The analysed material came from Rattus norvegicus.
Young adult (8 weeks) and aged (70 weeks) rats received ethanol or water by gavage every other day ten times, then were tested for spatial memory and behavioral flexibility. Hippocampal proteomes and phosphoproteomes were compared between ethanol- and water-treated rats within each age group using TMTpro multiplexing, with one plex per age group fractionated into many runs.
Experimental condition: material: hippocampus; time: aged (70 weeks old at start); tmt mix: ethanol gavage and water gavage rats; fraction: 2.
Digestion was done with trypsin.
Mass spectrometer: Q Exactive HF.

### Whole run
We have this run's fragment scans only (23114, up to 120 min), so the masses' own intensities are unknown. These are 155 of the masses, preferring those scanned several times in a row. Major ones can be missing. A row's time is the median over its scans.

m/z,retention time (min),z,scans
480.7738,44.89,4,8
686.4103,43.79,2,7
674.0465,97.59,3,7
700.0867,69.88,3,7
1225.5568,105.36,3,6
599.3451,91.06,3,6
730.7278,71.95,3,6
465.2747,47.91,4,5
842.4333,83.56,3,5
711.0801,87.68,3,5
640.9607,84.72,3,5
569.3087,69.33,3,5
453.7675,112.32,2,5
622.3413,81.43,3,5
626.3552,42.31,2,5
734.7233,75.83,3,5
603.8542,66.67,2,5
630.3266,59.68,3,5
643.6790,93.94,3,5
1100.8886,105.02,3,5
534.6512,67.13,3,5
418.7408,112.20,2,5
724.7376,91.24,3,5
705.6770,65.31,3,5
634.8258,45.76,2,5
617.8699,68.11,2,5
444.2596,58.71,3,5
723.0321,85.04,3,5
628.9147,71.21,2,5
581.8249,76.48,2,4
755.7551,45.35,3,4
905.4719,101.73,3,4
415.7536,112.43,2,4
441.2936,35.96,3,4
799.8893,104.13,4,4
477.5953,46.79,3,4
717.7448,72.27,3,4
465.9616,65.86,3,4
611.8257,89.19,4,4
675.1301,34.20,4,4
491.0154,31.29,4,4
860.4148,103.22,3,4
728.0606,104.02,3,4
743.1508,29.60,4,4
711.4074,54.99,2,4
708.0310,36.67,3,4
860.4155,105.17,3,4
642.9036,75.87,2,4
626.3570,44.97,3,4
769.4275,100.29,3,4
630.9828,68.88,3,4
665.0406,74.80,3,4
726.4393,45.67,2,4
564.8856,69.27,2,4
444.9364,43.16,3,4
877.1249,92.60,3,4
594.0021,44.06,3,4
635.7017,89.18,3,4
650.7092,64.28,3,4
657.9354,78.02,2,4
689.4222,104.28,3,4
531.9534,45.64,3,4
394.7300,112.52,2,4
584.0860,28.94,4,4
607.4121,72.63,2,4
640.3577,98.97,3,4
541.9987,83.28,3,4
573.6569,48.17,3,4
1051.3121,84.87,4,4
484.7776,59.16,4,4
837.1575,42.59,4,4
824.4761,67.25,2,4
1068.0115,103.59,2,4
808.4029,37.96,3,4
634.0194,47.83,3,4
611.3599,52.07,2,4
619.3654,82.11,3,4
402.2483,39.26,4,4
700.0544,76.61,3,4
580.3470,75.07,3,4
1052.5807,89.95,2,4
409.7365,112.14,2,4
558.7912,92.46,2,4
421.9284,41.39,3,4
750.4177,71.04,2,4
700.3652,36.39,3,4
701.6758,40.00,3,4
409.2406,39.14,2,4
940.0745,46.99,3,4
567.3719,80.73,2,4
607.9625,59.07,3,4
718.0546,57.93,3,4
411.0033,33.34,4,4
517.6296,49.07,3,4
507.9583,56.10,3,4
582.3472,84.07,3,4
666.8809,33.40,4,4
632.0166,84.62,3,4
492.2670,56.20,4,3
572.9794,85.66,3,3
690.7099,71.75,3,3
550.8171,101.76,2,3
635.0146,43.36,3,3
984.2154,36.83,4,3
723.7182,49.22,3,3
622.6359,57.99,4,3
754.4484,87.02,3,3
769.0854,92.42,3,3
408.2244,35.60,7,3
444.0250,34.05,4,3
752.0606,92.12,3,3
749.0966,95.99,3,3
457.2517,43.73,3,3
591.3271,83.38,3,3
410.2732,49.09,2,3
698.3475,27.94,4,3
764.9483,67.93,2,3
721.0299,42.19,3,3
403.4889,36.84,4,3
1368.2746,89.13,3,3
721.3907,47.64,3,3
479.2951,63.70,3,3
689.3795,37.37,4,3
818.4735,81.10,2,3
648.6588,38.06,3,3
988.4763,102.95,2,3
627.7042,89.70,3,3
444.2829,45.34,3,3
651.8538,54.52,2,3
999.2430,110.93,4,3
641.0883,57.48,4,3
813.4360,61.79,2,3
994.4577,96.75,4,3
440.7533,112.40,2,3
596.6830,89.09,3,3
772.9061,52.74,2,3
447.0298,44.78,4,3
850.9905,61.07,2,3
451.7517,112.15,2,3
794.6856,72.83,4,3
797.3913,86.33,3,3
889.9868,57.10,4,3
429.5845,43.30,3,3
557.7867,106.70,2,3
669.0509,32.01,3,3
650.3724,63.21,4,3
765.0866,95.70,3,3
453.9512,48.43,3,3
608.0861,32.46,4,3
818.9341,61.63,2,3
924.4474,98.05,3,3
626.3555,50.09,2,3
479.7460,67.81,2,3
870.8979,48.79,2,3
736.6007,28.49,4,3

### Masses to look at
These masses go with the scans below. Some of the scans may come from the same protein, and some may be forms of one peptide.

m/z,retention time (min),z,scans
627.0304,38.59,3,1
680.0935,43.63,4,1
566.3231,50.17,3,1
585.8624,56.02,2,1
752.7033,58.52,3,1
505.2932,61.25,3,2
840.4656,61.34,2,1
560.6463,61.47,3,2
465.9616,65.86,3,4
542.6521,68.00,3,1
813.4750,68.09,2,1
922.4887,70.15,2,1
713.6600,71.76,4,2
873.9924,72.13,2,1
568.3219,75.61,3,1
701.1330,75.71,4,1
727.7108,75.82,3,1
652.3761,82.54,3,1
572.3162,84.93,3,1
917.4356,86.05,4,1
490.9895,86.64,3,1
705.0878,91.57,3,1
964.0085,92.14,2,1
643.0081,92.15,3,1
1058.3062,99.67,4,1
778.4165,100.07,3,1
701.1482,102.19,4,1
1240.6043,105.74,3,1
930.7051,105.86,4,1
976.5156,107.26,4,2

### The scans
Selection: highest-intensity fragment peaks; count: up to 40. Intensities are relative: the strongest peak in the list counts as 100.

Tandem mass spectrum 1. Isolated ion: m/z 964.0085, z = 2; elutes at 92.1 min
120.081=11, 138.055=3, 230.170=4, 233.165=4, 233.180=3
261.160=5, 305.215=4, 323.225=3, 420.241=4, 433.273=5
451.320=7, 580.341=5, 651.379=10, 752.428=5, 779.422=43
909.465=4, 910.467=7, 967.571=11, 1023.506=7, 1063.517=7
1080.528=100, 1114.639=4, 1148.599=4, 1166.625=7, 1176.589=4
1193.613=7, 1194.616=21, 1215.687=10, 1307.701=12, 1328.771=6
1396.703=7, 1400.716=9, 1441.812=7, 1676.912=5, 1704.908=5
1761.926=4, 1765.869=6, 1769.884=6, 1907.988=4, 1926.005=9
Ions assigned: 420.241 b1 +[TMTpro]-D | 967.571 b3 +K[TMTpro]D | 1114.639 b4 +F | 1215.687 b5 +T | 1328.771 b6 +L | 779.422 b8^2+ +ND | 1704.908 b9 +F | 1761.926 b10 +G | 1676.912 a9 | 120.081 imm F | 305.215 tag ion
Top candidate: [TMTpro]-DK[TMTpro]DFTLNDFGF [99%]

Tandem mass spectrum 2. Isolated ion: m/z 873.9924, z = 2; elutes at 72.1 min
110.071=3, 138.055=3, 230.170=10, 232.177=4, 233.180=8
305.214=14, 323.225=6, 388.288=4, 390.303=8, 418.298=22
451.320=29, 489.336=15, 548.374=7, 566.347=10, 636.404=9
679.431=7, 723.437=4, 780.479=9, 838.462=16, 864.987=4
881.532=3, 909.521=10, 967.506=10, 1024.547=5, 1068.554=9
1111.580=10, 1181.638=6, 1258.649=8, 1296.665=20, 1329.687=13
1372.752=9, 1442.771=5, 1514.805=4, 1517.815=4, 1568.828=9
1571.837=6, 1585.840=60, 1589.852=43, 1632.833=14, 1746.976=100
Ions assigned: 451.320 y1 +K[TMTpro] | 566.347 y2 +D | 679.431 y3 +L | 780.479 y4 +T | 909.521 y5 +E | 1024.547 y6 +D | 1111.580 y7 +S | 1258.649 y8 +F | 1329.687 y9 +A | 418.298 b1 +[TMTpro]-L | 489.336 b2 +A | 636.404 b3 +F | 723.437 b4 +S | 838.462 b5 +D | 967.506 b6 +E | 1068.554 b7 +T | 1181.638 b8 +L | 1296.665 b9 +D | 390.303 a1 | 864.987 p-18^2+ | 1746.976 p | 305.214 tag ion
Top candidate: [TMTpro]-LAFSDETLDK[TMTpro] [99%]

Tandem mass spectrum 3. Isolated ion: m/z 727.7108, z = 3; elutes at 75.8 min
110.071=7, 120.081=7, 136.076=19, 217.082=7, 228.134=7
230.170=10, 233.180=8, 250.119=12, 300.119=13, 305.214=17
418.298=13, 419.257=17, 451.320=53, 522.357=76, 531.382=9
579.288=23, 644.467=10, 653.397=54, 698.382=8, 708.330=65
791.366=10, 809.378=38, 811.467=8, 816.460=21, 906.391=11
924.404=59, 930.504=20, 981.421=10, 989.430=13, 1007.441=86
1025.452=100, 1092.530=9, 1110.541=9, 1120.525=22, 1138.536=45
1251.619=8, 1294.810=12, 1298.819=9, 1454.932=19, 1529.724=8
Ions assigned: 451.320 y1 +K[TMTpro] | 522.357 y2 +A | 653.397 y3 +M | 816.460 y4 +Y | 930.504 y5 +N | 419.257 b1 +[TMTpro]-N | 579.288 b2 +C[Carbamidomethyl] | 708.330 b3 +E | 809.378 b4 +T | 924.404 b5 +D | 1025.452 b6 +T | 1138.536 b7 +L | 1251.619 b8 +I | 791.366 b4-18 | 906.391 b5-18 | 1007.441 b6-18 | 1120.525 b7-18 | 1110.541 a7 | 217.082 int TD | 228.134 int IN | 136.076 imm Y | 305.214 tag ion
Top candidate: [TMTpro]-NC[Carbamidomethyl]ETDTLINYMAK[TMTpro] [99%]

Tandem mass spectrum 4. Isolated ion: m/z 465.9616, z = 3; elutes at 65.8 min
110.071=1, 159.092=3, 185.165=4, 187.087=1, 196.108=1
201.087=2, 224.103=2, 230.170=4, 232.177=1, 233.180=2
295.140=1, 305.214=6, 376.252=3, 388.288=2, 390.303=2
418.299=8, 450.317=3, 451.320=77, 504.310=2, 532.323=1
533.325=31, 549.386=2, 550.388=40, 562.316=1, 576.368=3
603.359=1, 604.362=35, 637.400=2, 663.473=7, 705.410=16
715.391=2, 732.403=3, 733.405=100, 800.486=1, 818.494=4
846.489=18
Ions assigned: 451.320 y1 +K[TMTpro] | 550.388 y2 +V | 663.473 y3 +L | 418.299 b1 +[TMTpro]-L | 533.325 b2 +D | 604.362 b3 +A | 733.405 b4 +E | 846.489 b5 +L | 715.391 b4-18 | 390.303 a1 | 576.368 a3 | 705.410 a4 | 818.494 a5 | 201.087 int AE | 305.214 tag ion
Top candidate: [TMTpro]-LDAELVK[TMTpro] [99%]

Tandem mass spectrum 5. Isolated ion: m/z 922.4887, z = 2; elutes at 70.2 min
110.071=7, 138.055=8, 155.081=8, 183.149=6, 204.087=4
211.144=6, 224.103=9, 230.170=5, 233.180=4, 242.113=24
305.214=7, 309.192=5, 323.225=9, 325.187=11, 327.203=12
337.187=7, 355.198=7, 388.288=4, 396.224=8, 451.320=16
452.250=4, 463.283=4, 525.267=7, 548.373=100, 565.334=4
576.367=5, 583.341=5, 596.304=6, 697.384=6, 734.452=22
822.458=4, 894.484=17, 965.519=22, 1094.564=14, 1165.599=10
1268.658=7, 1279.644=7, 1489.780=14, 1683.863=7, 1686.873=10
Ions assigned: 451.320 y1 +K[TMTpro] | 548.373 y2 +P | 734.452 y3 +W | 894.484 y4 +C[Carbamidomethyl] | 965.519 y5 +A | 1094.564 y6 +E | 1165.599 y7 +A | 1279.644 y8 +N | 1489.780 y10 +PL | 155.081 b2 +PG | 242.113 b3 +S | 355.198 b4 +L | 452.250 b5 +P | 565.334 b6 +L | 224.103 b3-18 | 337.187 b4-18 | 327.203 a4 | 183.149 int LP-28 | 211.144 int LP | 325.187 int PLN | 396.224 int PLNA | 525.267 int PLNAE | 596.304 int PLNAEA | 305.214 tag ion
Top candidate: PGSLPLNAEAC[Carbamidomethyl]WPK[TMTpro] [99%]

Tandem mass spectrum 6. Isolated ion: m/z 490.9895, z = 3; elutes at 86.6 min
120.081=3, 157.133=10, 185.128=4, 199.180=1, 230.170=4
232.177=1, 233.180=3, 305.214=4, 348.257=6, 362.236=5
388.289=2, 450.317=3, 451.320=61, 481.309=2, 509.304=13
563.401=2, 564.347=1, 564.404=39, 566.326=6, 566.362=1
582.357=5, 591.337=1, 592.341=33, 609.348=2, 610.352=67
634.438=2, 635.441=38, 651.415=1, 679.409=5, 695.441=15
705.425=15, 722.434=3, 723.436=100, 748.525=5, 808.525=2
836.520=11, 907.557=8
Ions assigned: 451.320 y1 +K[TMTpro] | 564.404 y2 +L | 635.441 y3 +A | 748.525 y4 +I | 362.236 b1 +[TMTpro]-G | 509.304 b2 +F | 610.352 b3 +T | 723.436 b4 +L | 836.520 b5 +I | 907.557 b6 +A | 592.341 b3-18 | 705.425 b4-18 | 481.309 a2 | 582.357 a3 | 695.441 a4 | 808.525 a5 | 157.133 int IA-28 | 185.128 int IA | 120.081 imm F | 305.214 tag ion
Top candidate: [TMTpro]-GFTLIALK[TMTpro] [99%]

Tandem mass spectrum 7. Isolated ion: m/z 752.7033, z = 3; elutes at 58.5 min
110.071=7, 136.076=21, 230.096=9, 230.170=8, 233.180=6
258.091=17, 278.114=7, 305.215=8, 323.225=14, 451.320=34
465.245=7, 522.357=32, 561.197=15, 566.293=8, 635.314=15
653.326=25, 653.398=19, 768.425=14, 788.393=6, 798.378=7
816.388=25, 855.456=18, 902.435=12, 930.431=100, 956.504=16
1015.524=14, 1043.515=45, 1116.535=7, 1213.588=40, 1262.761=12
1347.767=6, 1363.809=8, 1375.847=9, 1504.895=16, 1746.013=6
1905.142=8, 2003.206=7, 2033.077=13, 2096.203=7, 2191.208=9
Ions assigned: 451.320 y1 +K[TMTpro] | 522.357 y2 +A | 653.398 y3 +M | 768.425 y4 +D | 855.456 y5 +S | 956.504 y6 +T | 1116.535 y7 +C[Carbamidomethyl] | 1213.588 y8 +P | 465.245 b1 +[TMTpro]-C[Carbamidomethyl] | 566.293 b2 +T | 653.326 b3 +S | 816.388 b4 +Y | 930.431 b5 +N | 1043.515 b6 +I | 635.314 b3-18 | 798.378 b4-18 | 788.393 a4 | 902.435 a5 | 1015.524 a6 | 230.096 int PC[Carbamidomethyl]-28 | 258.091 int PC[Carbamidomethyl] | 278.114 int YN | 561.197 int PC[Carbamidomethyl]TSD | 136.076 imm Y | 305.215 tag ion
Top candidate: [TMTpro]-C[Carbamidomethyl]TSYNIPC[Carbamidomethyl]TSDMAK[TMTpro] [99%]

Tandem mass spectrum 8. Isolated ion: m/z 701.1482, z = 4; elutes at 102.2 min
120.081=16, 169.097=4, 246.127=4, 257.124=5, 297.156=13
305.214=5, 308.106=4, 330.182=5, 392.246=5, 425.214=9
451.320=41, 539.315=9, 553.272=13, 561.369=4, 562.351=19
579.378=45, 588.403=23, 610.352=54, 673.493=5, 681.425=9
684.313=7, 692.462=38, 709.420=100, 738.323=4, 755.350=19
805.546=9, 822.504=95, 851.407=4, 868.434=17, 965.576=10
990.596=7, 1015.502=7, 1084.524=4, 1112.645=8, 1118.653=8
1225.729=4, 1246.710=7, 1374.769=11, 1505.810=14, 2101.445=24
Ions assigned: 451.320 y1 +K[TMTpro] | 579.378 y2 +Q | 692.462 y3 +L | 805.546 y4 +I | 965.576 y5 +C[Carbamidomethyl] | 1112.645 y6 +F | 1225.729 y7 +L | 392.246 b1 +[TMTpro]-S | 539.315 b2 +F | 610.352 b3 +A | 709.420 b4 +V | 822.504 b5 +L | 990.596 b7 +PA | 1118.653 b8 +Q | 1246.710 b9 +Q | 1374.769 b10 +Q | 1505.810 b11 +M | 561.369 y2-18 | 562.351 y2-17 | 681.425 a4 | 169.097 int PA | 257.124 int QQ | 297.156 int PAQ | 308.106 int FC[Carbamidomethyl] | 425.214 int PAQQ | 553.272 int PAQQQ | 684.313 int PAQQQM | 120.081 imm F | 305.214 tag ion
Top candidate: [TMTpro]-SFAVLPAQQQMALFC[Carbamidomethyl]ILQK[TMTpro] [99%]

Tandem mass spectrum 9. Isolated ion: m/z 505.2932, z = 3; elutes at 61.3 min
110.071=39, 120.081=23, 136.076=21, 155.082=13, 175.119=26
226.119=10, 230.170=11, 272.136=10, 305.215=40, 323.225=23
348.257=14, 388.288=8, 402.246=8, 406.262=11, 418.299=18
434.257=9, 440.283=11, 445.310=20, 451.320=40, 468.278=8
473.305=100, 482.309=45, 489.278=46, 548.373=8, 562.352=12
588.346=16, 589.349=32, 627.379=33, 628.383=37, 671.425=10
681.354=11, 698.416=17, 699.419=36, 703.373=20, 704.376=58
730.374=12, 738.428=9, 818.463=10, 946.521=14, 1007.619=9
Ions assigned: 175.119 y1 +R | 402.246 y3 +LN | 489.278 y4 +S | 588.346 y5 +V | 703.373 y6 +D | 473.305 b2 +[TMTpro]-PA | 627.379 b4 +PG | 698.416 b5 +A | 272.136 y2-17 | 445.310 a2 | 226.119 int APG | 305.215 tag ion
Top candidate: [TMTpro]-PAPGALDVSLNR [99%]

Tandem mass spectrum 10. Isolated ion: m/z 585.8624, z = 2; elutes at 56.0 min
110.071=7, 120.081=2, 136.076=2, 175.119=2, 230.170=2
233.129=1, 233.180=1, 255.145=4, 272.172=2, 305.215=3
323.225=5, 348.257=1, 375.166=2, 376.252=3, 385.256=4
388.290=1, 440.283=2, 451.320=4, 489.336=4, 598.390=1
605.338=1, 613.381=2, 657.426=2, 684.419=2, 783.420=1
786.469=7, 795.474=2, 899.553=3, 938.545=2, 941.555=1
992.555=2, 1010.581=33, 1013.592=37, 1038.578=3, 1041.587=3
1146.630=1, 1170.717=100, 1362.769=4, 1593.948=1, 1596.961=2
Ions assigned: 175.119 y1 +R | 272.172 y2 +P | 385.256 y3 +L | 795.474 y7 | 376.252 b1 +[TMTpro]-A | 489.336 b2 +L | 657.426 b4 +PA | 786.469 b5 +E | 899.553 b6 +L | 255.145 y2-17 | 348.257 a1 | 1170.717 p | 305.215 tag ion
Top candidate: [TMTpro]-ALPAELPR [90%]

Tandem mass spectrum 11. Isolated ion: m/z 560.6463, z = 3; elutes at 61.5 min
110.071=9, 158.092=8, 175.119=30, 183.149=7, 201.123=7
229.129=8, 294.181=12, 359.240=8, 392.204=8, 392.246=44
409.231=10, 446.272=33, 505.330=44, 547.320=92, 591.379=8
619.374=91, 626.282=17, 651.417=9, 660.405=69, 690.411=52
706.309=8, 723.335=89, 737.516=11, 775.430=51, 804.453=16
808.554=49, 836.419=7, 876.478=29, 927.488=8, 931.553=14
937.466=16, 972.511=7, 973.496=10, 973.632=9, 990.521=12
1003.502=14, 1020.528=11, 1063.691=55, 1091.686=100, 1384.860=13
Ions assigned: 175.119 y1 +R | 359.240 y3 +LA | 446.272 y4 +S | 547.320 y5 +T | 660.405 y6 +I | 775.430 y7 +D | 876.478 y8 +T | 990.521 y9 +N | 392.246 b1 +[TMTpro]-S | 505.330 b2 +L | 619.374 b3 +N | 690.411 b4 +A | 804.453 b5 +N | 1020.528 b7 +TD | 158.092 y1-17 | 229.129 y2-17 | 972.511 y9-18 | 973.496 y9-17 | 1003.502 b7-17 | 591.379 a3 | 201.123 int SL
Top candidate: [TMTpro]-SLNANTDITSLAR [99%]

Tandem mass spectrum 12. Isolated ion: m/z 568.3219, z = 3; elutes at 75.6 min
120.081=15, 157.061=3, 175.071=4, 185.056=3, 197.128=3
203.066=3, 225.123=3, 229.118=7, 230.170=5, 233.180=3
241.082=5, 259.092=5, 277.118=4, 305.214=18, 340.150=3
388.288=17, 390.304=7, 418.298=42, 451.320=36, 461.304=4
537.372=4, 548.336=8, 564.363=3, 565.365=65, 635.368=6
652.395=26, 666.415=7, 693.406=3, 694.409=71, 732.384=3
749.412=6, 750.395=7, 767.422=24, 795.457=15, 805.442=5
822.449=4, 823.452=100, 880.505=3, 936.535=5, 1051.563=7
Ions assigned: 451.320 y1 +K[TMTpro] | 652.395 y3 +SN | 767.422 y4 +D | 880.505 y5 +L | 418.298 b1 +[TMTpro]-L | 565.365 b2 +F | 694.409 b3 +E | 823.452 b4 +E | 936.535 b5 +L | 1051.563 b6 +D | 548.336 y2-17 | 635.368 y3-17 | 749.412 y4-18 | 750.395 y4-17 | 805.442 b4-18 | 390.304 a1 | 537.372 a2 | 666.415 a3 | 795.457 a4 | 175.071 int DS-28 | 185.056 int DS-18 | 203.066 int DS | 229.118 int LD | 241.082 int EE-18 | 259.092 int EE | 277.118 int FE | 120.081 imm F | 305.214 tag ion
Top candidate: [TMTpro]-LFEELDSNK[TMTpro] [99%]

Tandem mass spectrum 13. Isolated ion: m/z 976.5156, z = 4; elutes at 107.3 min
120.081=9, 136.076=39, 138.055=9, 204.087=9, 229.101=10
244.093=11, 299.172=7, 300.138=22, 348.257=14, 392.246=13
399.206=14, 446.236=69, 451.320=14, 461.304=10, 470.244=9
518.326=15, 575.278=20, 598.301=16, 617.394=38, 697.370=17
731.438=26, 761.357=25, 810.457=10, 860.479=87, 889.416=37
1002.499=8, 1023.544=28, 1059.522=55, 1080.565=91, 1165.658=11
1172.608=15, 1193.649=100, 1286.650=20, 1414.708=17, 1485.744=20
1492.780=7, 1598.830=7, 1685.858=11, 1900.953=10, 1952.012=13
Ions assigned: 446.236 y4 | 575.278 y5 +E | 761.357 y6 +W | 889.416 y7 +Q | 1002.499 y8 +I | 1059.522 y9 +G | 1172.608 y10 +L | 1286.650 y11 +N | 1414.708 y12 +Q | 1485.744 y13 +A | 1598.830 y14 +L | 1685.858 y15 +S | 1900.953 y17 +SQ | 461.304 b2 +[TMTpro]-GV | 518.326 b3 +G | 617.394 b4 +V | 731.438 b5 +N | 860.479 b6 +E | 1023.544 b7 +Y | 1080.565 b8 +G | 1193.649 b9 +L | 1492.780 b12 +PMA | 1165.658 a9 | 1952.012 p^2+ | 229.101 int PM | 244.093 int NE | 299.172 int VAQ | 300.138 int PMA | 399.206 int GLPM | 470.244 int PMAVA | 598.301 int PMAVAQ | 136.076 imm Y
Top candidate: [TMTpro]-GVGVNEYGLPMAVAQVLSQSLAQNLGIQWEPSSR [99%]

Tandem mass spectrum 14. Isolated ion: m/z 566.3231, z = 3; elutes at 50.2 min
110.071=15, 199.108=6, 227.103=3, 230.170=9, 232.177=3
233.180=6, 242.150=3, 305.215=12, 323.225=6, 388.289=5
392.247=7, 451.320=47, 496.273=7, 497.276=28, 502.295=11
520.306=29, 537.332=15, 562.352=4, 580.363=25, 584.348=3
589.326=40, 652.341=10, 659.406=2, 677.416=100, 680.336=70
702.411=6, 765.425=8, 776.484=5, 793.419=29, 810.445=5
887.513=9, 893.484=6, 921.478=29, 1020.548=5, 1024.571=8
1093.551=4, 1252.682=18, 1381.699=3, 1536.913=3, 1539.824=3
Ions assigned: 451.320 y1 +K[TMTpro] | 580.363 y2 +E | 677.416 y3 +P | 776.484 y4 +V | 589.326 y7^2+ +C[Carbamidomethyl]LQ | 392.247 b1 +[TMTpro]-S | 520.306 b2 +Q | 680.336 b3 +C[Carbamidomethyl] | 793.419 b4 +L | 921.478 b5 +Q | 1020.548 b6 +V | 562.352 y2-18 | 659.406 y3-18 | 887.513 y5-17 | 502.295 b2-18 | 652.341 a3 | 765.425 a4 | 893.484 a5 | 199.108 int PE-28 | 227.103 int PE | 242.150 int LQ | 305.215 tag ion
Top candidate: [TMTpro]-SQC[Carbamidomethyl]LQVPEK[TMTpro] [99%]

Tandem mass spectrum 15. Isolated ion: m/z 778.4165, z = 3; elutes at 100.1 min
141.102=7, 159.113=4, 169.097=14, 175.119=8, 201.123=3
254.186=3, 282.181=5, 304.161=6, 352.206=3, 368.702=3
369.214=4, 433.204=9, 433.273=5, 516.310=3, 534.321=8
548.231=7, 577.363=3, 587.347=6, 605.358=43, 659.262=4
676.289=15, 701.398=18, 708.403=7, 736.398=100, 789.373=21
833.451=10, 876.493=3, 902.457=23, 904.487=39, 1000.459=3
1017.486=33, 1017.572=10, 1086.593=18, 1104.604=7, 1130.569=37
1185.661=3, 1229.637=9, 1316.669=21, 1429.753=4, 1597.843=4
Ions assigned: 175.119 y1 +R | 304.161 y2 +E | 433.204 y3 +E | 548.231 y4 +D | 676.289 y5 +Q | 789.373 y6 +L | 902.457 y7 +L | 1017.486 y8 +D | 1130.569 y9 +L | 1229.637 y10 +V | 1316.669 y11 +S | 1429.753 y12 +I | 1597.843 y14 +PA | 433.273 b1 +[TMTpro]-Q | 534.321 b2 +T | 605.358 b3 +A | 736.398 b4 +M | 833.451 b5 +P | 904.487 b6 +A | 1017.572 b7 +I | 1104.604 b8 +S | 659.262 y5-17 | 1000.459 y8-17 | 516.310 b2-18 | 587.347 b3-18 | 1086.593 b8-18 | 1185.661 b9-18 | 577.363 a3 | 708.403 a4 | 876.493 a6 | 141.102 int PA-28 | 169.097 int PA | 201.123 int IS | 282.181 int PAI | 369.214 int PAIS
Top candidate: [TMTpro]-QTAMPAISVLDLLQDEER [99%]

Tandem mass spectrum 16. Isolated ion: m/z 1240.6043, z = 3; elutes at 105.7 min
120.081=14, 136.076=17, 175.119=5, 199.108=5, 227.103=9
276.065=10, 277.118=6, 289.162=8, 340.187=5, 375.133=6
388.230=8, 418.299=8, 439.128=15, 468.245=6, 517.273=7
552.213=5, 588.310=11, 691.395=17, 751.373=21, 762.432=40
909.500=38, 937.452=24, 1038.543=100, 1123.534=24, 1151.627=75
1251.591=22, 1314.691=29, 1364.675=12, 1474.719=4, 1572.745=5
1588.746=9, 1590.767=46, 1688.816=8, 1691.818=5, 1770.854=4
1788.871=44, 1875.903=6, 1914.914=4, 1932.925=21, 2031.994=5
Ions assigned: 175.119 y1 +R | 289.162 y2 +N | 388.230 y3 +V | 517.273 y4 +E | 588.310 y5 +A | 751.373 y6 +Y | 937.452 y7 +W | 1123.534 y8 +W | 1251.591 y9 +Q | 1364.675 y10 +I | 1590.767 y12 +PE | 1691.818 y13 +T | 1788.871 y14 +P | 1875.903 y15 +S | 1932.925 y16 +G | 2031.994 y17 +V | 418.299 b1 +[TMTpro]-L | 691.395 b4 +TGD | 762.432 b5 +A | 909.500 b6 +F | 1038.543 b7 +E | 1151.627 b8 +L | 1314.691 b9 +Y | 1474.719 b10 +C[Carbamidomethyl] | 1688.816 b12 +DV | 1770.854 y14-18 | 1914.914 y16-18 | 199.108 int PT | 227.103 int PE | 276.065 int C[Carbamidomethyl]D | 277.118 int FE | 340.187 int PEI | 375.133 int C[Carbamidomethyl]DV | 439.128 int YC[Carbamidomethyl]D | 468.245 int PEIQ | 552.213 int LYC[Carbamidomethyl]D | 120.081 imm F | 136.076 imm Y
Top candidate: [TMTpro]-LTGDAFELYC[Carbamidomethyl]DVVGSPTPEIQWWYAEVNR [99%]

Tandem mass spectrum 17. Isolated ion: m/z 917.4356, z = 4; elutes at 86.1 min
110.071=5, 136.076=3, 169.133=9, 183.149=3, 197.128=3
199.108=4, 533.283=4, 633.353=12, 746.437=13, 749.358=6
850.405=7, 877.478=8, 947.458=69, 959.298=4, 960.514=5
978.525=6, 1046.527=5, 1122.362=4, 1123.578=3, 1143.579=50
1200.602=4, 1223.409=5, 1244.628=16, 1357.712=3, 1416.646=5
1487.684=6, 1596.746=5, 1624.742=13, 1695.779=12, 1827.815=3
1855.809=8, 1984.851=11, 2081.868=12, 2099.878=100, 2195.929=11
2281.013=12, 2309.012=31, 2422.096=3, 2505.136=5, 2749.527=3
Ions assigned: 533.283 y4 | 749.358 y6 +SE | 850.405 y7 +T | 947.458 y8 +P | 1046.527 y9 +V | 1143.579 y10 +P | 1244.628 y11 +T | 1357.712 y12 +I | 633.353 b4 | 746.437 b5 +L | 877.478 b6 +M | 978.525 b7 +T | 1416.646 b10 +YC[Carbamidomethyl]D | 1487.684 b11 +A | 1624.742 b12 +H | 1695.779 b13 +A | 1855.809 b14 +C[Carbamidomethyl] | 1984.851 b15 +E | 2099.878 b16 +D | 960.514 b7-18 | 1123.578 b8-18 | 2081.868 b16-18 | 1596.746 a12 | 1827.815 a14 | 169.133 int PV-28 | 197.128 int PV | 199.108 int TP | 110.071 imm H | 136.076 imm Y
Top candidate: [TMTpro]-AAADLMTYC[Carbamidomethyl]DAHAC[Carbamidomethyl]EDPLITPVPTSENPFR [99%]

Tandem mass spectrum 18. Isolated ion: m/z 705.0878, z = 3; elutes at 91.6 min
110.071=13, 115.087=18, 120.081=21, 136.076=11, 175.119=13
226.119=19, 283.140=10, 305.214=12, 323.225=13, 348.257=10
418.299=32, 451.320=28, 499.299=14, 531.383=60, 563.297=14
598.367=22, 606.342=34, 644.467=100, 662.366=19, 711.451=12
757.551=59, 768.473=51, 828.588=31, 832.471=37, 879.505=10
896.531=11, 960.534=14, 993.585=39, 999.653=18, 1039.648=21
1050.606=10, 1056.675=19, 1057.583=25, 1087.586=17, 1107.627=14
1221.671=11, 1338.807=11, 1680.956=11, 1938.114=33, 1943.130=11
Ions assigned: 175.119 y1 +R | 563.297 y4 +QIM[Oxidation] | 662.366 y5 +V | 832.471 y7 +GL | 960.534 y8 +Q | 1057.583 y9 +P | 418.299 b1 +[TMTpro]-L | 531.383 b2 +I | 644.467 b3 +I | 757.551 b4 +L | 828.588 b5 +A | 999.653 b7 +NG | 1056.675 b8 +G | 1338.807 b11 +PQG | 499.299 y4-64 | 598.367 y5-64 | 711.451 y6-64 | 768.473 y7-64 | 896.531 y8-64 | 993.585 y9-64 | 1050.606 y10-64 | 1107.627 y11-64 | 1221.671 y12-64 | 1039.648 b8-17 | 226.119 int PQ | 283.140 int GPQ | 305.214 tag ion
Top candidate: [TMTpro]-LIILANGGPQGLVQIM[Oxidation]R [99%]

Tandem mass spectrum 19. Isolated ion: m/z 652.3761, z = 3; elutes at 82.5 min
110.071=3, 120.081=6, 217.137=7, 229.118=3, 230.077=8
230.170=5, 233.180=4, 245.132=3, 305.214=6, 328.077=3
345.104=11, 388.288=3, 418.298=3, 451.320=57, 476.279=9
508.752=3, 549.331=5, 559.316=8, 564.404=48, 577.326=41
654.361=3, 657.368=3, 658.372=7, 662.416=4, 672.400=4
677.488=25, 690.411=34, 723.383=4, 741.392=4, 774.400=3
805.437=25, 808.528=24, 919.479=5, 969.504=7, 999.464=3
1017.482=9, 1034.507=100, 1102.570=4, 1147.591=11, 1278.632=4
Ions assigned: 451.320 y1 +K[TMTpro] | 564.404 y2 +I | 677.488 y3 +L | 808.528 y4 +M | 476.279 b2 +[TMTpro]-GN | 577.326 b3 +T | 690.411 b4 +L | 805.437 b5 +D | 919.479 b6 +N | 1034.507 b7 +D | 1147.591 b8 +I | 1278.632 b9 +M | 559.316 b3-18 | 672.400 b4-18 | 1017.482 b7-17 | 549.331 a3 | 662.416 a4 | 217.137 int IM-28 | 229.118 int LD | 230.077 int DN | 245.132 int IM | 345.104 int DND | 305.214 tag ion
Top candidate: [TMTpro]-GNTLDNDIMLIK[TMTpro] [99%]

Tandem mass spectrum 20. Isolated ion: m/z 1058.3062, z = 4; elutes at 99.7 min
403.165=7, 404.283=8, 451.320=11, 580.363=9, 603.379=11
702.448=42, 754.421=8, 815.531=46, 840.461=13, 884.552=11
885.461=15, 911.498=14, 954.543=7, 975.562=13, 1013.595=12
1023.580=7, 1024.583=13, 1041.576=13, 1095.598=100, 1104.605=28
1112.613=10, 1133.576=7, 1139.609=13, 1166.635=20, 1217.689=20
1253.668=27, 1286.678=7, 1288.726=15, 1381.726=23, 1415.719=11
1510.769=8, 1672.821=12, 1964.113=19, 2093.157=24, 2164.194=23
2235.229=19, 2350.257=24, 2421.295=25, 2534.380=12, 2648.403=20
Ions assigned: 754.421 y6 | 885.461 y7 +M | 1095.598 y9 +PL | 1166.635 y10 +A | 1253.668 y11 +S | 1381.726 y13 +GA | 1510.769 y14 +E | 404.283 b1 +[TMTpro]-V | 603.379 b4 +AAG | 702.448 b5 +V | 815.531 b6 +L | 975.562 b7 +C[Carbamidomethyl] | 1104.605 b8 +E | 1217.689 b9 +L | 1288.726 b10 +A | 1964.113 b13 +QDK[TMTpro] | 2093.157 b14 +E | 2164.194 b15 +A | 2235.229 b16 +A | 2350.257 b17 +D | 2421.295 b18 +A | 2534.380 b19 +I | 403.165 int LC[Carbamidomethyl]E
Top candidate: [TMTpro]-VAAGVLC[Carbamidomethyl]ELAQDK[TMTpro]EAADAIDAEGASAPLMELLHSR [99%]
Probably mixed in: [TMTpro]-LC[Carbamidomethyl]YVALDFEQEM[Oxidation]ATAASSSSLEK[TMTpro], 3+, precursor 1058.87. Ions: 451.320 y1 | 580.363 y2 | 840.461 b4 | 911.498 b5 | 954.543 y6 | 1024.583 b6 | 1041.576 y7 | 1112.613 y8 | 1139.609 b7 | 1286.678 b8 | 1415.719 b9 | 1672.821 b11

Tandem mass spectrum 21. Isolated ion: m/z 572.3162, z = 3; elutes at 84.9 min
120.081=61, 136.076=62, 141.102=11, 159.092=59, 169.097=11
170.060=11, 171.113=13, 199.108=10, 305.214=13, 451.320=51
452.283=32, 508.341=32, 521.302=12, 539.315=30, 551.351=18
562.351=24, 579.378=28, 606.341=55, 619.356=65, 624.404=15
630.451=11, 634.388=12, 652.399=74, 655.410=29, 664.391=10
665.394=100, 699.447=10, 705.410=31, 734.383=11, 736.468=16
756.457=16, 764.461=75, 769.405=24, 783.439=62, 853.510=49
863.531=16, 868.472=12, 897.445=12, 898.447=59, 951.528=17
Ions assigned: 619.356 y5 | 734.383 y6 +D | 606.341 b3 +[TMTpro]-VDS | 705.410 b4 +V | 868.472 b5 +Y | 136.076 imm Y | 305.214 tag ion
Top candidate: [TMTpro]-VDSVYLDPLAYR [90%]
Probably mixed in: [TMTpro]-FVNVVPTFGK[TMTpro], 3+, precursor 572.68. Ions: 451.320 y1 | 508.341 y2 | 551.351 b2 | 655.410 y3 | 665.394 b3 | 756.457 y4 | 764.461 b4 | 853.510 y5 | 863.531 b5

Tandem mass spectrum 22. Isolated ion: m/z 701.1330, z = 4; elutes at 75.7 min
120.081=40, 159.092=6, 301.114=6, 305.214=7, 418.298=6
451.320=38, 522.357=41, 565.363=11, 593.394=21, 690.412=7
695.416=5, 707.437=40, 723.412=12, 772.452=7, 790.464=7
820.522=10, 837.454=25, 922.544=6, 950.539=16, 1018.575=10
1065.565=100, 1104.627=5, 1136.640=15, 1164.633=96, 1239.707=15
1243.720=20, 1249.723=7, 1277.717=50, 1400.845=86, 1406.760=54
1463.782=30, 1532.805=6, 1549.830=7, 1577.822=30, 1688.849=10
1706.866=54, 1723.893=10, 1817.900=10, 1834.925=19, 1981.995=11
Ions assigned: 451.320 y1 +K[TMTpro] | 522.357 y2 +A | 593.394 y3 +A | 707.437 y4 +N | 820.522 y5 +I | 418.298 b1 +[TMTpro]-L | 723.412 b4 +GE[Dehydrated]H | 837.454 b5 +N | 950.539 b6 +I | 1065.565 b7 +D | 1164.633 b8 +V | 1277.717 b9 +L | 1406.760 b10 +E | 1463.782 b11 +G | 1577.822 b12 +N | 1706.866 b13 +E | 1834.925 b14 +Q | 1981.995 b15 +F | 690.412 y4-17 | 1688.849 b13-18 | 1817.900 b14-17 | 695.416 a4 | 922.544 a6 | 1136.640 a8 | 1249.723 a9 | 1549.830 a12 | 301.114 int EGN | 120.081 imm F | 305.214 tag ion
Top candidate: [TMTpro]-LGE[Dehydrated]HNIDVLEGNEQFINAAK[TMTpro] [85%]

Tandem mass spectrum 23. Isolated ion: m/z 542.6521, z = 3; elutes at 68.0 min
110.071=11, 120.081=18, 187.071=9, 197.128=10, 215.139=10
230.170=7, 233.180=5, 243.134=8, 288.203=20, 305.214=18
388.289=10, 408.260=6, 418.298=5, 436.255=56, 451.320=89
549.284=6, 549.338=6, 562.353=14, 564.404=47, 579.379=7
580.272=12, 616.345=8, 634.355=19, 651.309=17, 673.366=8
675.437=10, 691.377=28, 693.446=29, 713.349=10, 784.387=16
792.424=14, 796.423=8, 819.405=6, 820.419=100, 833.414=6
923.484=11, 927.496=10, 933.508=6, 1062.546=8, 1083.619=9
Ions assigned: 451.320 y1 +K[TMTpro] | 564.404 y2 +I | 693.446 y3 +E | 436.255 b1 +[TMTpro]-M | 634.355 b3 +PT | 691.377 b4 +G | 820.419 b5 +E | 933.508 b6 +I | 1062.546 b7 +E | 675.437 y3-18 | 616.345 b3-18 | 673.366 b4-18 | 408.260 a1 | 792.424 a5 | 187.071 int GE | 215.139 int EI-28 | 243.134 int EI | 305.214 tag ion
Top candidate: [TMTpro]-MPTGEIEIK[TMTpro] [99%]

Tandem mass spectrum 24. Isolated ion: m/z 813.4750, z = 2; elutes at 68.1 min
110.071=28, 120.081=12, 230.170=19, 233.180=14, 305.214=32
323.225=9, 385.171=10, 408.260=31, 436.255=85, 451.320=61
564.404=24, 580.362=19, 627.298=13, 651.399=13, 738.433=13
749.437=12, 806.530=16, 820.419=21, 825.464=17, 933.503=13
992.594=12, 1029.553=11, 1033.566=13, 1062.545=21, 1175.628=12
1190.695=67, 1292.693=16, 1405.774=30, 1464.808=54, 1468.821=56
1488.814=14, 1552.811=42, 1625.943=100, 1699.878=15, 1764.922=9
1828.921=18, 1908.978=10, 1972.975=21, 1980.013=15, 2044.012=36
Same neutral mass as scan 23, in a different charge state and at about the same time. Recurring here: that scan's b1, b5, b6, b7, y1 and y2.
Ions assigned: 451.320 y1 +K[TMTpro] | 564.404 y2 +I | 806.530 y4 +IE | 992.594 y6 +GE | 1190.695 y8 +PT | 436.255 b1 +[TMTpro]-M | 820.419 b5 | 933.503 b6 +I | 1062.545 b7 +E | 1175.628 b8 +I | 408.260 a1 | 1625.943 p | 385.171 int PTGE | 627.298 int PTGEIE | 305.214 tag ion
Top candidate: [TMTpro]-MPTGEIEIK[TMTpro] [99%]
Probably mixed in: [TMTpro]-HK[TMTpro]EEC[Carbamidomethyl]LM[Oxidation]FESGAVAVLSSAEK[TMTpro], 4+, precursor 813.44. Ions: 580.362 y2 | 651.399 y3 | 738.433 y4 | 825.464 y5 | 1292.693 b5 | 1405.774 b6 | 1552.811 b7 | 1699.878 b8 | 1828.921 b9 | 1972.975 b11 | 2044.012 b12

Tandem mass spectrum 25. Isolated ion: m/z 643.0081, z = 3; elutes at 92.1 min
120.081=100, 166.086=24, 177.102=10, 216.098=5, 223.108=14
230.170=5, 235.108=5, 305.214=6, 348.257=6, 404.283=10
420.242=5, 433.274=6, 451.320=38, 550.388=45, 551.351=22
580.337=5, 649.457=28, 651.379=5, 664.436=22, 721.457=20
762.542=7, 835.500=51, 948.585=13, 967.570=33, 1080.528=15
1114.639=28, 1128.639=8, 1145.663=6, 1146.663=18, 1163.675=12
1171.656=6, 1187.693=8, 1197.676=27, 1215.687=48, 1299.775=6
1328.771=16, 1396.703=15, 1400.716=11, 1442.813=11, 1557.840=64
The same neutral mass as scan 1, at another charge and at about the same time. Shared peaks include scan 1's b1, b3, b4, b5 and b6.
Ions assigned: 166.086 y1 +F | 223.108 y2 +G | 420.242 b1 +[TMTpro]-D | 967.570 b3 +K[TMTpro]D | 1114.639 b4 +F | 1215.687 b5 +T | 1328.771 b6 +L | 1442.813 b7 +N | 1557.840 b8 +D | 1197.676 b5-18 | 1187.693 a5 | 120.081 imm F | 305.214 tag ion
Top candidate: [TMTpro]-DK[TMTpro]DFTLNDFGF [99%]

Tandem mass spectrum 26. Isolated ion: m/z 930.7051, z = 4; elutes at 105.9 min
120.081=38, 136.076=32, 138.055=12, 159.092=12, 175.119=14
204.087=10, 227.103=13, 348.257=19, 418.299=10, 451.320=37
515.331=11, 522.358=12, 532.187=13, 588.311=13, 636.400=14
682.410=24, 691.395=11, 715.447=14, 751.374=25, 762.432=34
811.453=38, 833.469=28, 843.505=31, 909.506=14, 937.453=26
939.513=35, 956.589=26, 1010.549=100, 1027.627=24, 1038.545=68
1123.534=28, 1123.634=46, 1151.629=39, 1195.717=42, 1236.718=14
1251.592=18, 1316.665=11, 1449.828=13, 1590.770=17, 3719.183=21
Same neutral mass as scan 16, in a different charge state and at about the same time. Recurring here: that scan's b8, y1, y5, y6, y7, y8, y9 and y12.
Ions assigned: 175.119 y1 +R | 588.311 y5 | 751.374 y6 +Y | 937.453 y7 +W | 1123.534 y8 +W | 1251.592 y9 +Q | 1590.770 y12 +PEI | 418.299 b1 +[TMTpro]-L | 691.395 b4 +TGD | 762.432 b5 +A | 909.506 b6 +F | 1038.545 b7 +E | 1151.629 b8 +L | 1010.549 a7 | 1123.634 a8 | 120.081 imm F | 136.076 imm Y | 159.092 imm W
Top candidate: [TMTpro]-LTGDAFELYC[Carbamidomethyl]DVVGSPTPEIQWWYAEVNR [90%]

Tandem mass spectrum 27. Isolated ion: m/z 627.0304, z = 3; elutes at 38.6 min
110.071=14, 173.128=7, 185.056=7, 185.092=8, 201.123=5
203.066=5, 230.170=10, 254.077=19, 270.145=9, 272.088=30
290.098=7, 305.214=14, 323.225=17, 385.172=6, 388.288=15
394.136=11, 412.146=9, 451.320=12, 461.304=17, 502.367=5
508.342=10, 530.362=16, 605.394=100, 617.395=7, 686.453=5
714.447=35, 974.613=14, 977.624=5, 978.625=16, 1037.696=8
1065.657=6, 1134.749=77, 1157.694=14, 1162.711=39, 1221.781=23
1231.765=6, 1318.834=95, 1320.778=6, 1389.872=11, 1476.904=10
Ions assigned: 451.320 y1 +K[TMTpro] | 508.342 y2 +G | 605.394 y3 +P | 1037.696 y4 +K[TMTpro] | 1134.749 y5 +P | 1221.781 y6 +S | 1318.834 y7 +P | 1389.872 y8 +A | 1476.904 y9 +S | 203.066 b2 +DS | 290.098 b3 +S | 185.056 b2-18 | 272.088 b3-18 | 385.172 b4-18 | 173.128 int SL-28 | 185.092 int PS | 201.123 int SL | 502.367 int PK[TMTpro]-28 | 530.362 int PK[TMTpro] | 617.395 int SPK[TMTpro] | 714.447 int PSPK[TMTpro] | 305.214 tag ion
Top candidate: DSSLSAPSPK[TMTpro]PGK[TMTpro] [99%]

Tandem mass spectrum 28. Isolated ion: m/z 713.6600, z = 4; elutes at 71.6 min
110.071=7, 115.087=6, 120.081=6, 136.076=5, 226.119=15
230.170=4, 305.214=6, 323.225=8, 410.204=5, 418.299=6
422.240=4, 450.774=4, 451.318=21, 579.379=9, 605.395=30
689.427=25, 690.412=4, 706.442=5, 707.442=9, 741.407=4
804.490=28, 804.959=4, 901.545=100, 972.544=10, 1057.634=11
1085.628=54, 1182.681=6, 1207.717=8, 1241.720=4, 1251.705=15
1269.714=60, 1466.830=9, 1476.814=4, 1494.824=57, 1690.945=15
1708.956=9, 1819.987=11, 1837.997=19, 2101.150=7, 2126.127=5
Ions assigned: 451.318 y1 +K[TMTpro] | 579.379 y2 +Q | 707.442 y3 +Q | 804.490 y4 +P | 901.545 y5 +P | 689.427 b3 +[TMTpro]-RLD | 972.544 b6 +PDA | 1085.628 b7 +I | 1182.681 b8 +P | 1269.714 b9 +S | 1494.824 b11 +PQ | 1708.956 b13 +LT | 1837.997 b14 +E | 690.412 y3-17 | 1251.705 b9-18 | 1476.814 b11-18 | 1690.945 b13-18 | 1819.987 b14-18 | 1057.634 a7 | 1241.720 a9 | 1466.830 a11 | 226.119 int PQ | 410.204 int PSPQ | 305.214 tag ion
Top candidate: [TMTpro]-RLDPDAIPSPQLTELPPQQK[TMTpro] [99%]

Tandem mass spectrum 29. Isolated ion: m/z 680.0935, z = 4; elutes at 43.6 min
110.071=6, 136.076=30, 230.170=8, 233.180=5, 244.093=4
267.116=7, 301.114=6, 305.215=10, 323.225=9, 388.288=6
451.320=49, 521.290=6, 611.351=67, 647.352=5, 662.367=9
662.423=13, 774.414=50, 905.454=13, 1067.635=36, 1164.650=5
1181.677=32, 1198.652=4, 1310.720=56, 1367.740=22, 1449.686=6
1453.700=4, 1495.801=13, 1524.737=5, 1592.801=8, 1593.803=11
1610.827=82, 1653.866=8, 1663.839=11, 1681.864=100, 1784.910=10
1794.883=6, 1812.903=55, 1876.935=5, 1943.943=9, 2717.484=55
Ions assigned: 451.320 y1 +K[TMTpro] | 611.351 y2 +C[Carbamidomethyl] | 774.414 y3 +Y | 905.454 y4 +M | 521.290 b2 +[TMTpro]-SE | 1067.635 b4 +NK[TMTpro] | 1181.677 b5 +N | 1310.720 b6 +E | 1367.740 b7 +G | 1495.801 b8 +Q | 1610.827 b9 +D | 1681.864 b10 +A | 1812.903 b11 +M | 1943.943 b12 +M | 1164.650 b5-17 | 647.352 b6-17^2+ | 1593.803 b9-17 | 1663.839 b10-18 | 1794.883 b11-18 | 1653.866 a10 | 1784.910 a11 | 244.093 int EN | 301.114 int NEG | 136.076 imm Y | 305.215 tag ion
Top candidate: [TMTpro]-SENK[TMTpro]NEGQDAMMYC[Carbamidomethyl]K[TMTpro] [99%]

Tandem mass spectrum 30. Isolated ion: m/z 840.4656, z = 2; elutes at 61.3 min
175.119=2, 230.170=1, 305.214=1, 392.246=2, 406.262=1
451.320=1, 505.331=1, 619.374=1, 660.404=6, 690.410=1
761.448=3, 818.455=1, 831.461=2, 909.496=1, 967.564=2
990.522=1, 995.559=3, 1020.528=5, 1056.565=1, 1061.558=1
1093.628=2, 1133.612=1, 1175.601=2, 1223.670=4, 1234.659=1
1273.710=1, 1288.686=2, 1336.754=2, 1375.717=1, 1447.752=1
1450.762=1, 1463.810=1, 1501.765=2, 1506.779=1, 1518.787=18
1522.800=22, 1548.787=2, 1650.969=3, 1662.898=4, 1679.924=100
The same neutral mass as scan 11, at another charge and at about the same time. Recurring here: scan 11's b1, b2, b3, b4, b7, y1, y6 and y9.
Ions assigned: 175.119 y1 +R | 660.404 y6 | 990.522 y9 +NTD | 1061.558 y10 +A | 1175.601 y11 +N | 1288.686 y12 +L | 392.246 b1 +[TMTpro]-S | 505.331 b2 +L | 619.374 b3 +N | 690.410 b4 +A | 1020.528 b7 +NTD | 1133.612 b8 +I | 1234.659 b9 +T | 831.461 p-18^2+ | 1679.924 p | 305.214 tag ion
Top candidate: [TMTpro]-SLNANTDITSLAR [90%]

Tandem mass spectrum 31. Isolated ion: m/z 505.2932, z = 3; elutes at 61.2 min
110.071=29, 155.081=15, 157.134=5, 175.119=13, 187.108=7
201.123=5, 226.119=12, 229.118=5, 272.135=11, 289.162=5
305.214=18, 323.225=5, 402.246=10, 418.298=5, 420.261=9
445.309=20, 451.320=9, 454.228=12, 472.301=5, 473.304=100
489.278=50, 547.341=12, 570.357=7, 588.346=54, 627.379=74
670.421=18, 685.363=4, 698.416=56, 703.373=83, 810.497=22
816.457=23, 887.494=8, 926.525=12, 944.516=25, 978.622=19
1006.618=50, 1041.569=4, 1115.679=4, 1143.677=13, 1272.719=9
Same precursor as scan 9 and at about the same time. Shared peaks include that scan's b2, b4, b5, y1, y3, y4, y5 and y6.
Ions assigned: 175.119 y1 +R | 289.162 y2 +N | 402.246 y3 +L | 489.278 y4 +S | 588.346 y5 +V | 703.373 y6 +D | 816.457 y7 +L | 887.494 y8 +A | 944.516 y9 +G | 1041.569 y10 +P | 473.304 b2 +[TMTpro]-PA | 570.357 b3 +P | 627.379 b4 +G | 698.416 b5 +A | 926.525 b7 +LD | 272.135 y2-17 | 685.363 y6-18 | 445.309 a2 | 670.421 a5 | 155.081 int PG | 187.108 int VS | 201.123 int SL | 226.119 int APG | 229.118 int LD | 454.228 int PGALD | 305.214 tag ion
Top candidate: [TMTpro]-PAPGALDVSLNR [99%]

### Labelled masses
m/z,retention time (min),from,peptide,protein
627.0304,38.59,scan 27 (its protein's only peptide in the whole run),DSSLSAPSPK[TMTpro]PGK[TMTpro],Anln (rests on one peptide)
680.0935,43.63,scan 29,[TMTpro]-SENK[TMTpro]NEGQDAMMYC[Carbamidomethyl]K[TMTpro],Nptn
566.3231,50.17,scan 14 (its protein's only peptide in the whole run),[TMTpro]-SQC[Carbamidomethyl]LQVPEK[TMTpro],Pdcd2l (rests on one peptide)
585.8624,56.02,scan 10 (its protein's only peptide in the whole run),[TMTpro]-ALPAELPR,Lrrc10b (rests on one peptide)
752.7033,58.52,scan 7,[TMTpro]-C[Carbamidomethyl]TSYNIPC[Carbamidomethyl]TSDMAK[TMTpro],Sec24c
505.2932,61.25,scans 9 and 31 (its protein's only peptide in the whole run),[TMTpro]-PAPGALDVSLNR,Cops8 (rests on one peptide)
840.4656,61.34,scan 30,[TMTpro]-SLNANTDITSLAR,Kifap3
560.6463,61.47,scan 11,[TMTpro]-SLNANTDITSLAR,Kifap3
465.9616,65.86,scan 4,[TMTpro]-LDAELVK[TMTpro],Chmp5
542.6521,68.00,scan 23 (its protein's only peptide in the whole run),[TMTpro]-MPTGEIEIK[TMTpro],Dars2 (rests on one peptide)
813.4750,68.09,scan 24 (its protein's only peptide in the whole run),[TMTpro]-MPTGEIEIK[TMTpro],Dars2 (rests on one peptide)
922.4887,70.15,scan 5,PGSLPLNAEAC[Carbamidomethyl]WPK[TMTpro],Hmgcs1
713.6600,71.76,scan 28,[TMTpro]-RLDPDAIPSPQLTELPPQQK[TMTpro],Sec24c
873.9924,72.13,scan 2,[TMTpro]-LAFSDETLDK[TMTpro],Spon1
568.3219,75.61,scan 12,[TMTpro]-LFEELDSNK[TMTpro],Slc25a23
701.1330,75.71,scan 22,[TMTpro]-LGE[Dehydrated]HNIDVLEGNEQFINAAK[TMTpro],"Trypsin (P00761) of Sus scrofa, a contaminant"
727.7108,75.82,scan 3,[TMTpro]-NC[Carbamidomethyl]ETDTLINYMAK[TMTpro],Sec24c
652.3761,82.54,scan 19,[TMTpro]-GNTLDNDIMLIK[TMTpro],"Trypsin (P00761) of Sus scrofa, a contaminant"
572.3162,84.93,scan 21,[TMTpro]-VDSVYLDPLAYR,Gsdme
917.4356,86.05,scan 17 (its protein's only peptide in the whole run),[TMTpro]-AAADLMTYC[Carbamidomethyl]DAHAC[Carbamidomethyl]EDPLITPVPTSENPFR,Gng3 (rests on one peptide)
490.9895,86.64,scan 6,[TMTpro]-GFTLIALK[TMTpro],Spon1
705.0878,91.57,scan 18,[TMTpro]-LIILANGGPQGLVQIM[Oxidation]R,Jup
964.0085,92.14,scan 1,[TMTpro]-DK[TMTpro]DFTLNDFGF,Hmgcs1
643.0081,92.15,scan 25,[TMTpro]-DK[TMTpro]DFTLNDFGF,Hmgcs1
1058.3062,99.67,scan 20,[TMTpro]-VAAGVLC[Carbamidomethyl]ELAQDK[TMTpro]EAADAIDAEGASAPLMELLHSR,Jup
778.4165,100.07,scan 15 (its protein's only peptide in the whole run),[TMTpro]-QTAMPAISVLDLLQDEER,Afadin (A6KS85) (rests on one peptide)
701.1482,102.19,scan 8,[TMTpro]-SFAVLPAQQQMALFC[Carbamidomethyl]ILQK[TMTpro],Gsdme
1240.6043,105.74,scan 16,[TMTpro]-LTGDAFELYC[Carbamidomethyl]DVVGSPTPEIQWWYAEVNR,Nptn
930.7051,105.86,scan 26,[TMTpro]-LTGDAFELYC[Carbamidomethyl]DVVGSPTPEIQWWYAEVNR,Nptn
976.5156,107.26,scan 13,[TMTpro]-GVGVNEYGLPMAVAQVLSQSLAQNLGIQWEPSSR,Adam23

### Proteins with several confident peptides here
- Scans 1, 5 and 25: 2 peptides of Hydroxymethylglutaryl-CoA synthase, cytoplasmic (Hmgcs1, P17425). These scans cover residues 2-15 and 250-260 of its 520 residues.
- Scans 2 and 6: 2 peptides of Spondin-1 (Spon1, P35446). These scans cover residues 27-36 and 92-99 of its 807 residues.
- Scans 3, 7 and 28: 3 peptides of SEC24 homolog C, COPII coat complex component (Sec24c, A0A0G2K626). These scans cover residues 321-340, 400-413 and 865-877 of its 1118 residues.
- Scans 8 and 21: 2 peptides of Gasdermin E (Gsdme, F1MAG0). These scans cover residues 250-261 and 298-316 of its 513 residues.
- Scans 16, 26 and 29: 2 peptides of Neuroplastin (Nptn, P97546). These scans cover residues 43-71 and 245-259 of its 393 residues.
- Scans 18 and 20: 2 peptides of Junction plakoglobin (Jup, Q6P0K8). These scans cover residues 304-320 and 603-637 of its 745 residues.
- Scans 19 and 22: 2 peptides of Trypsin (P00761, Sus scrofa), a common contaminant. These scans cover residues 58-77 and 86-97 of its 231 residues.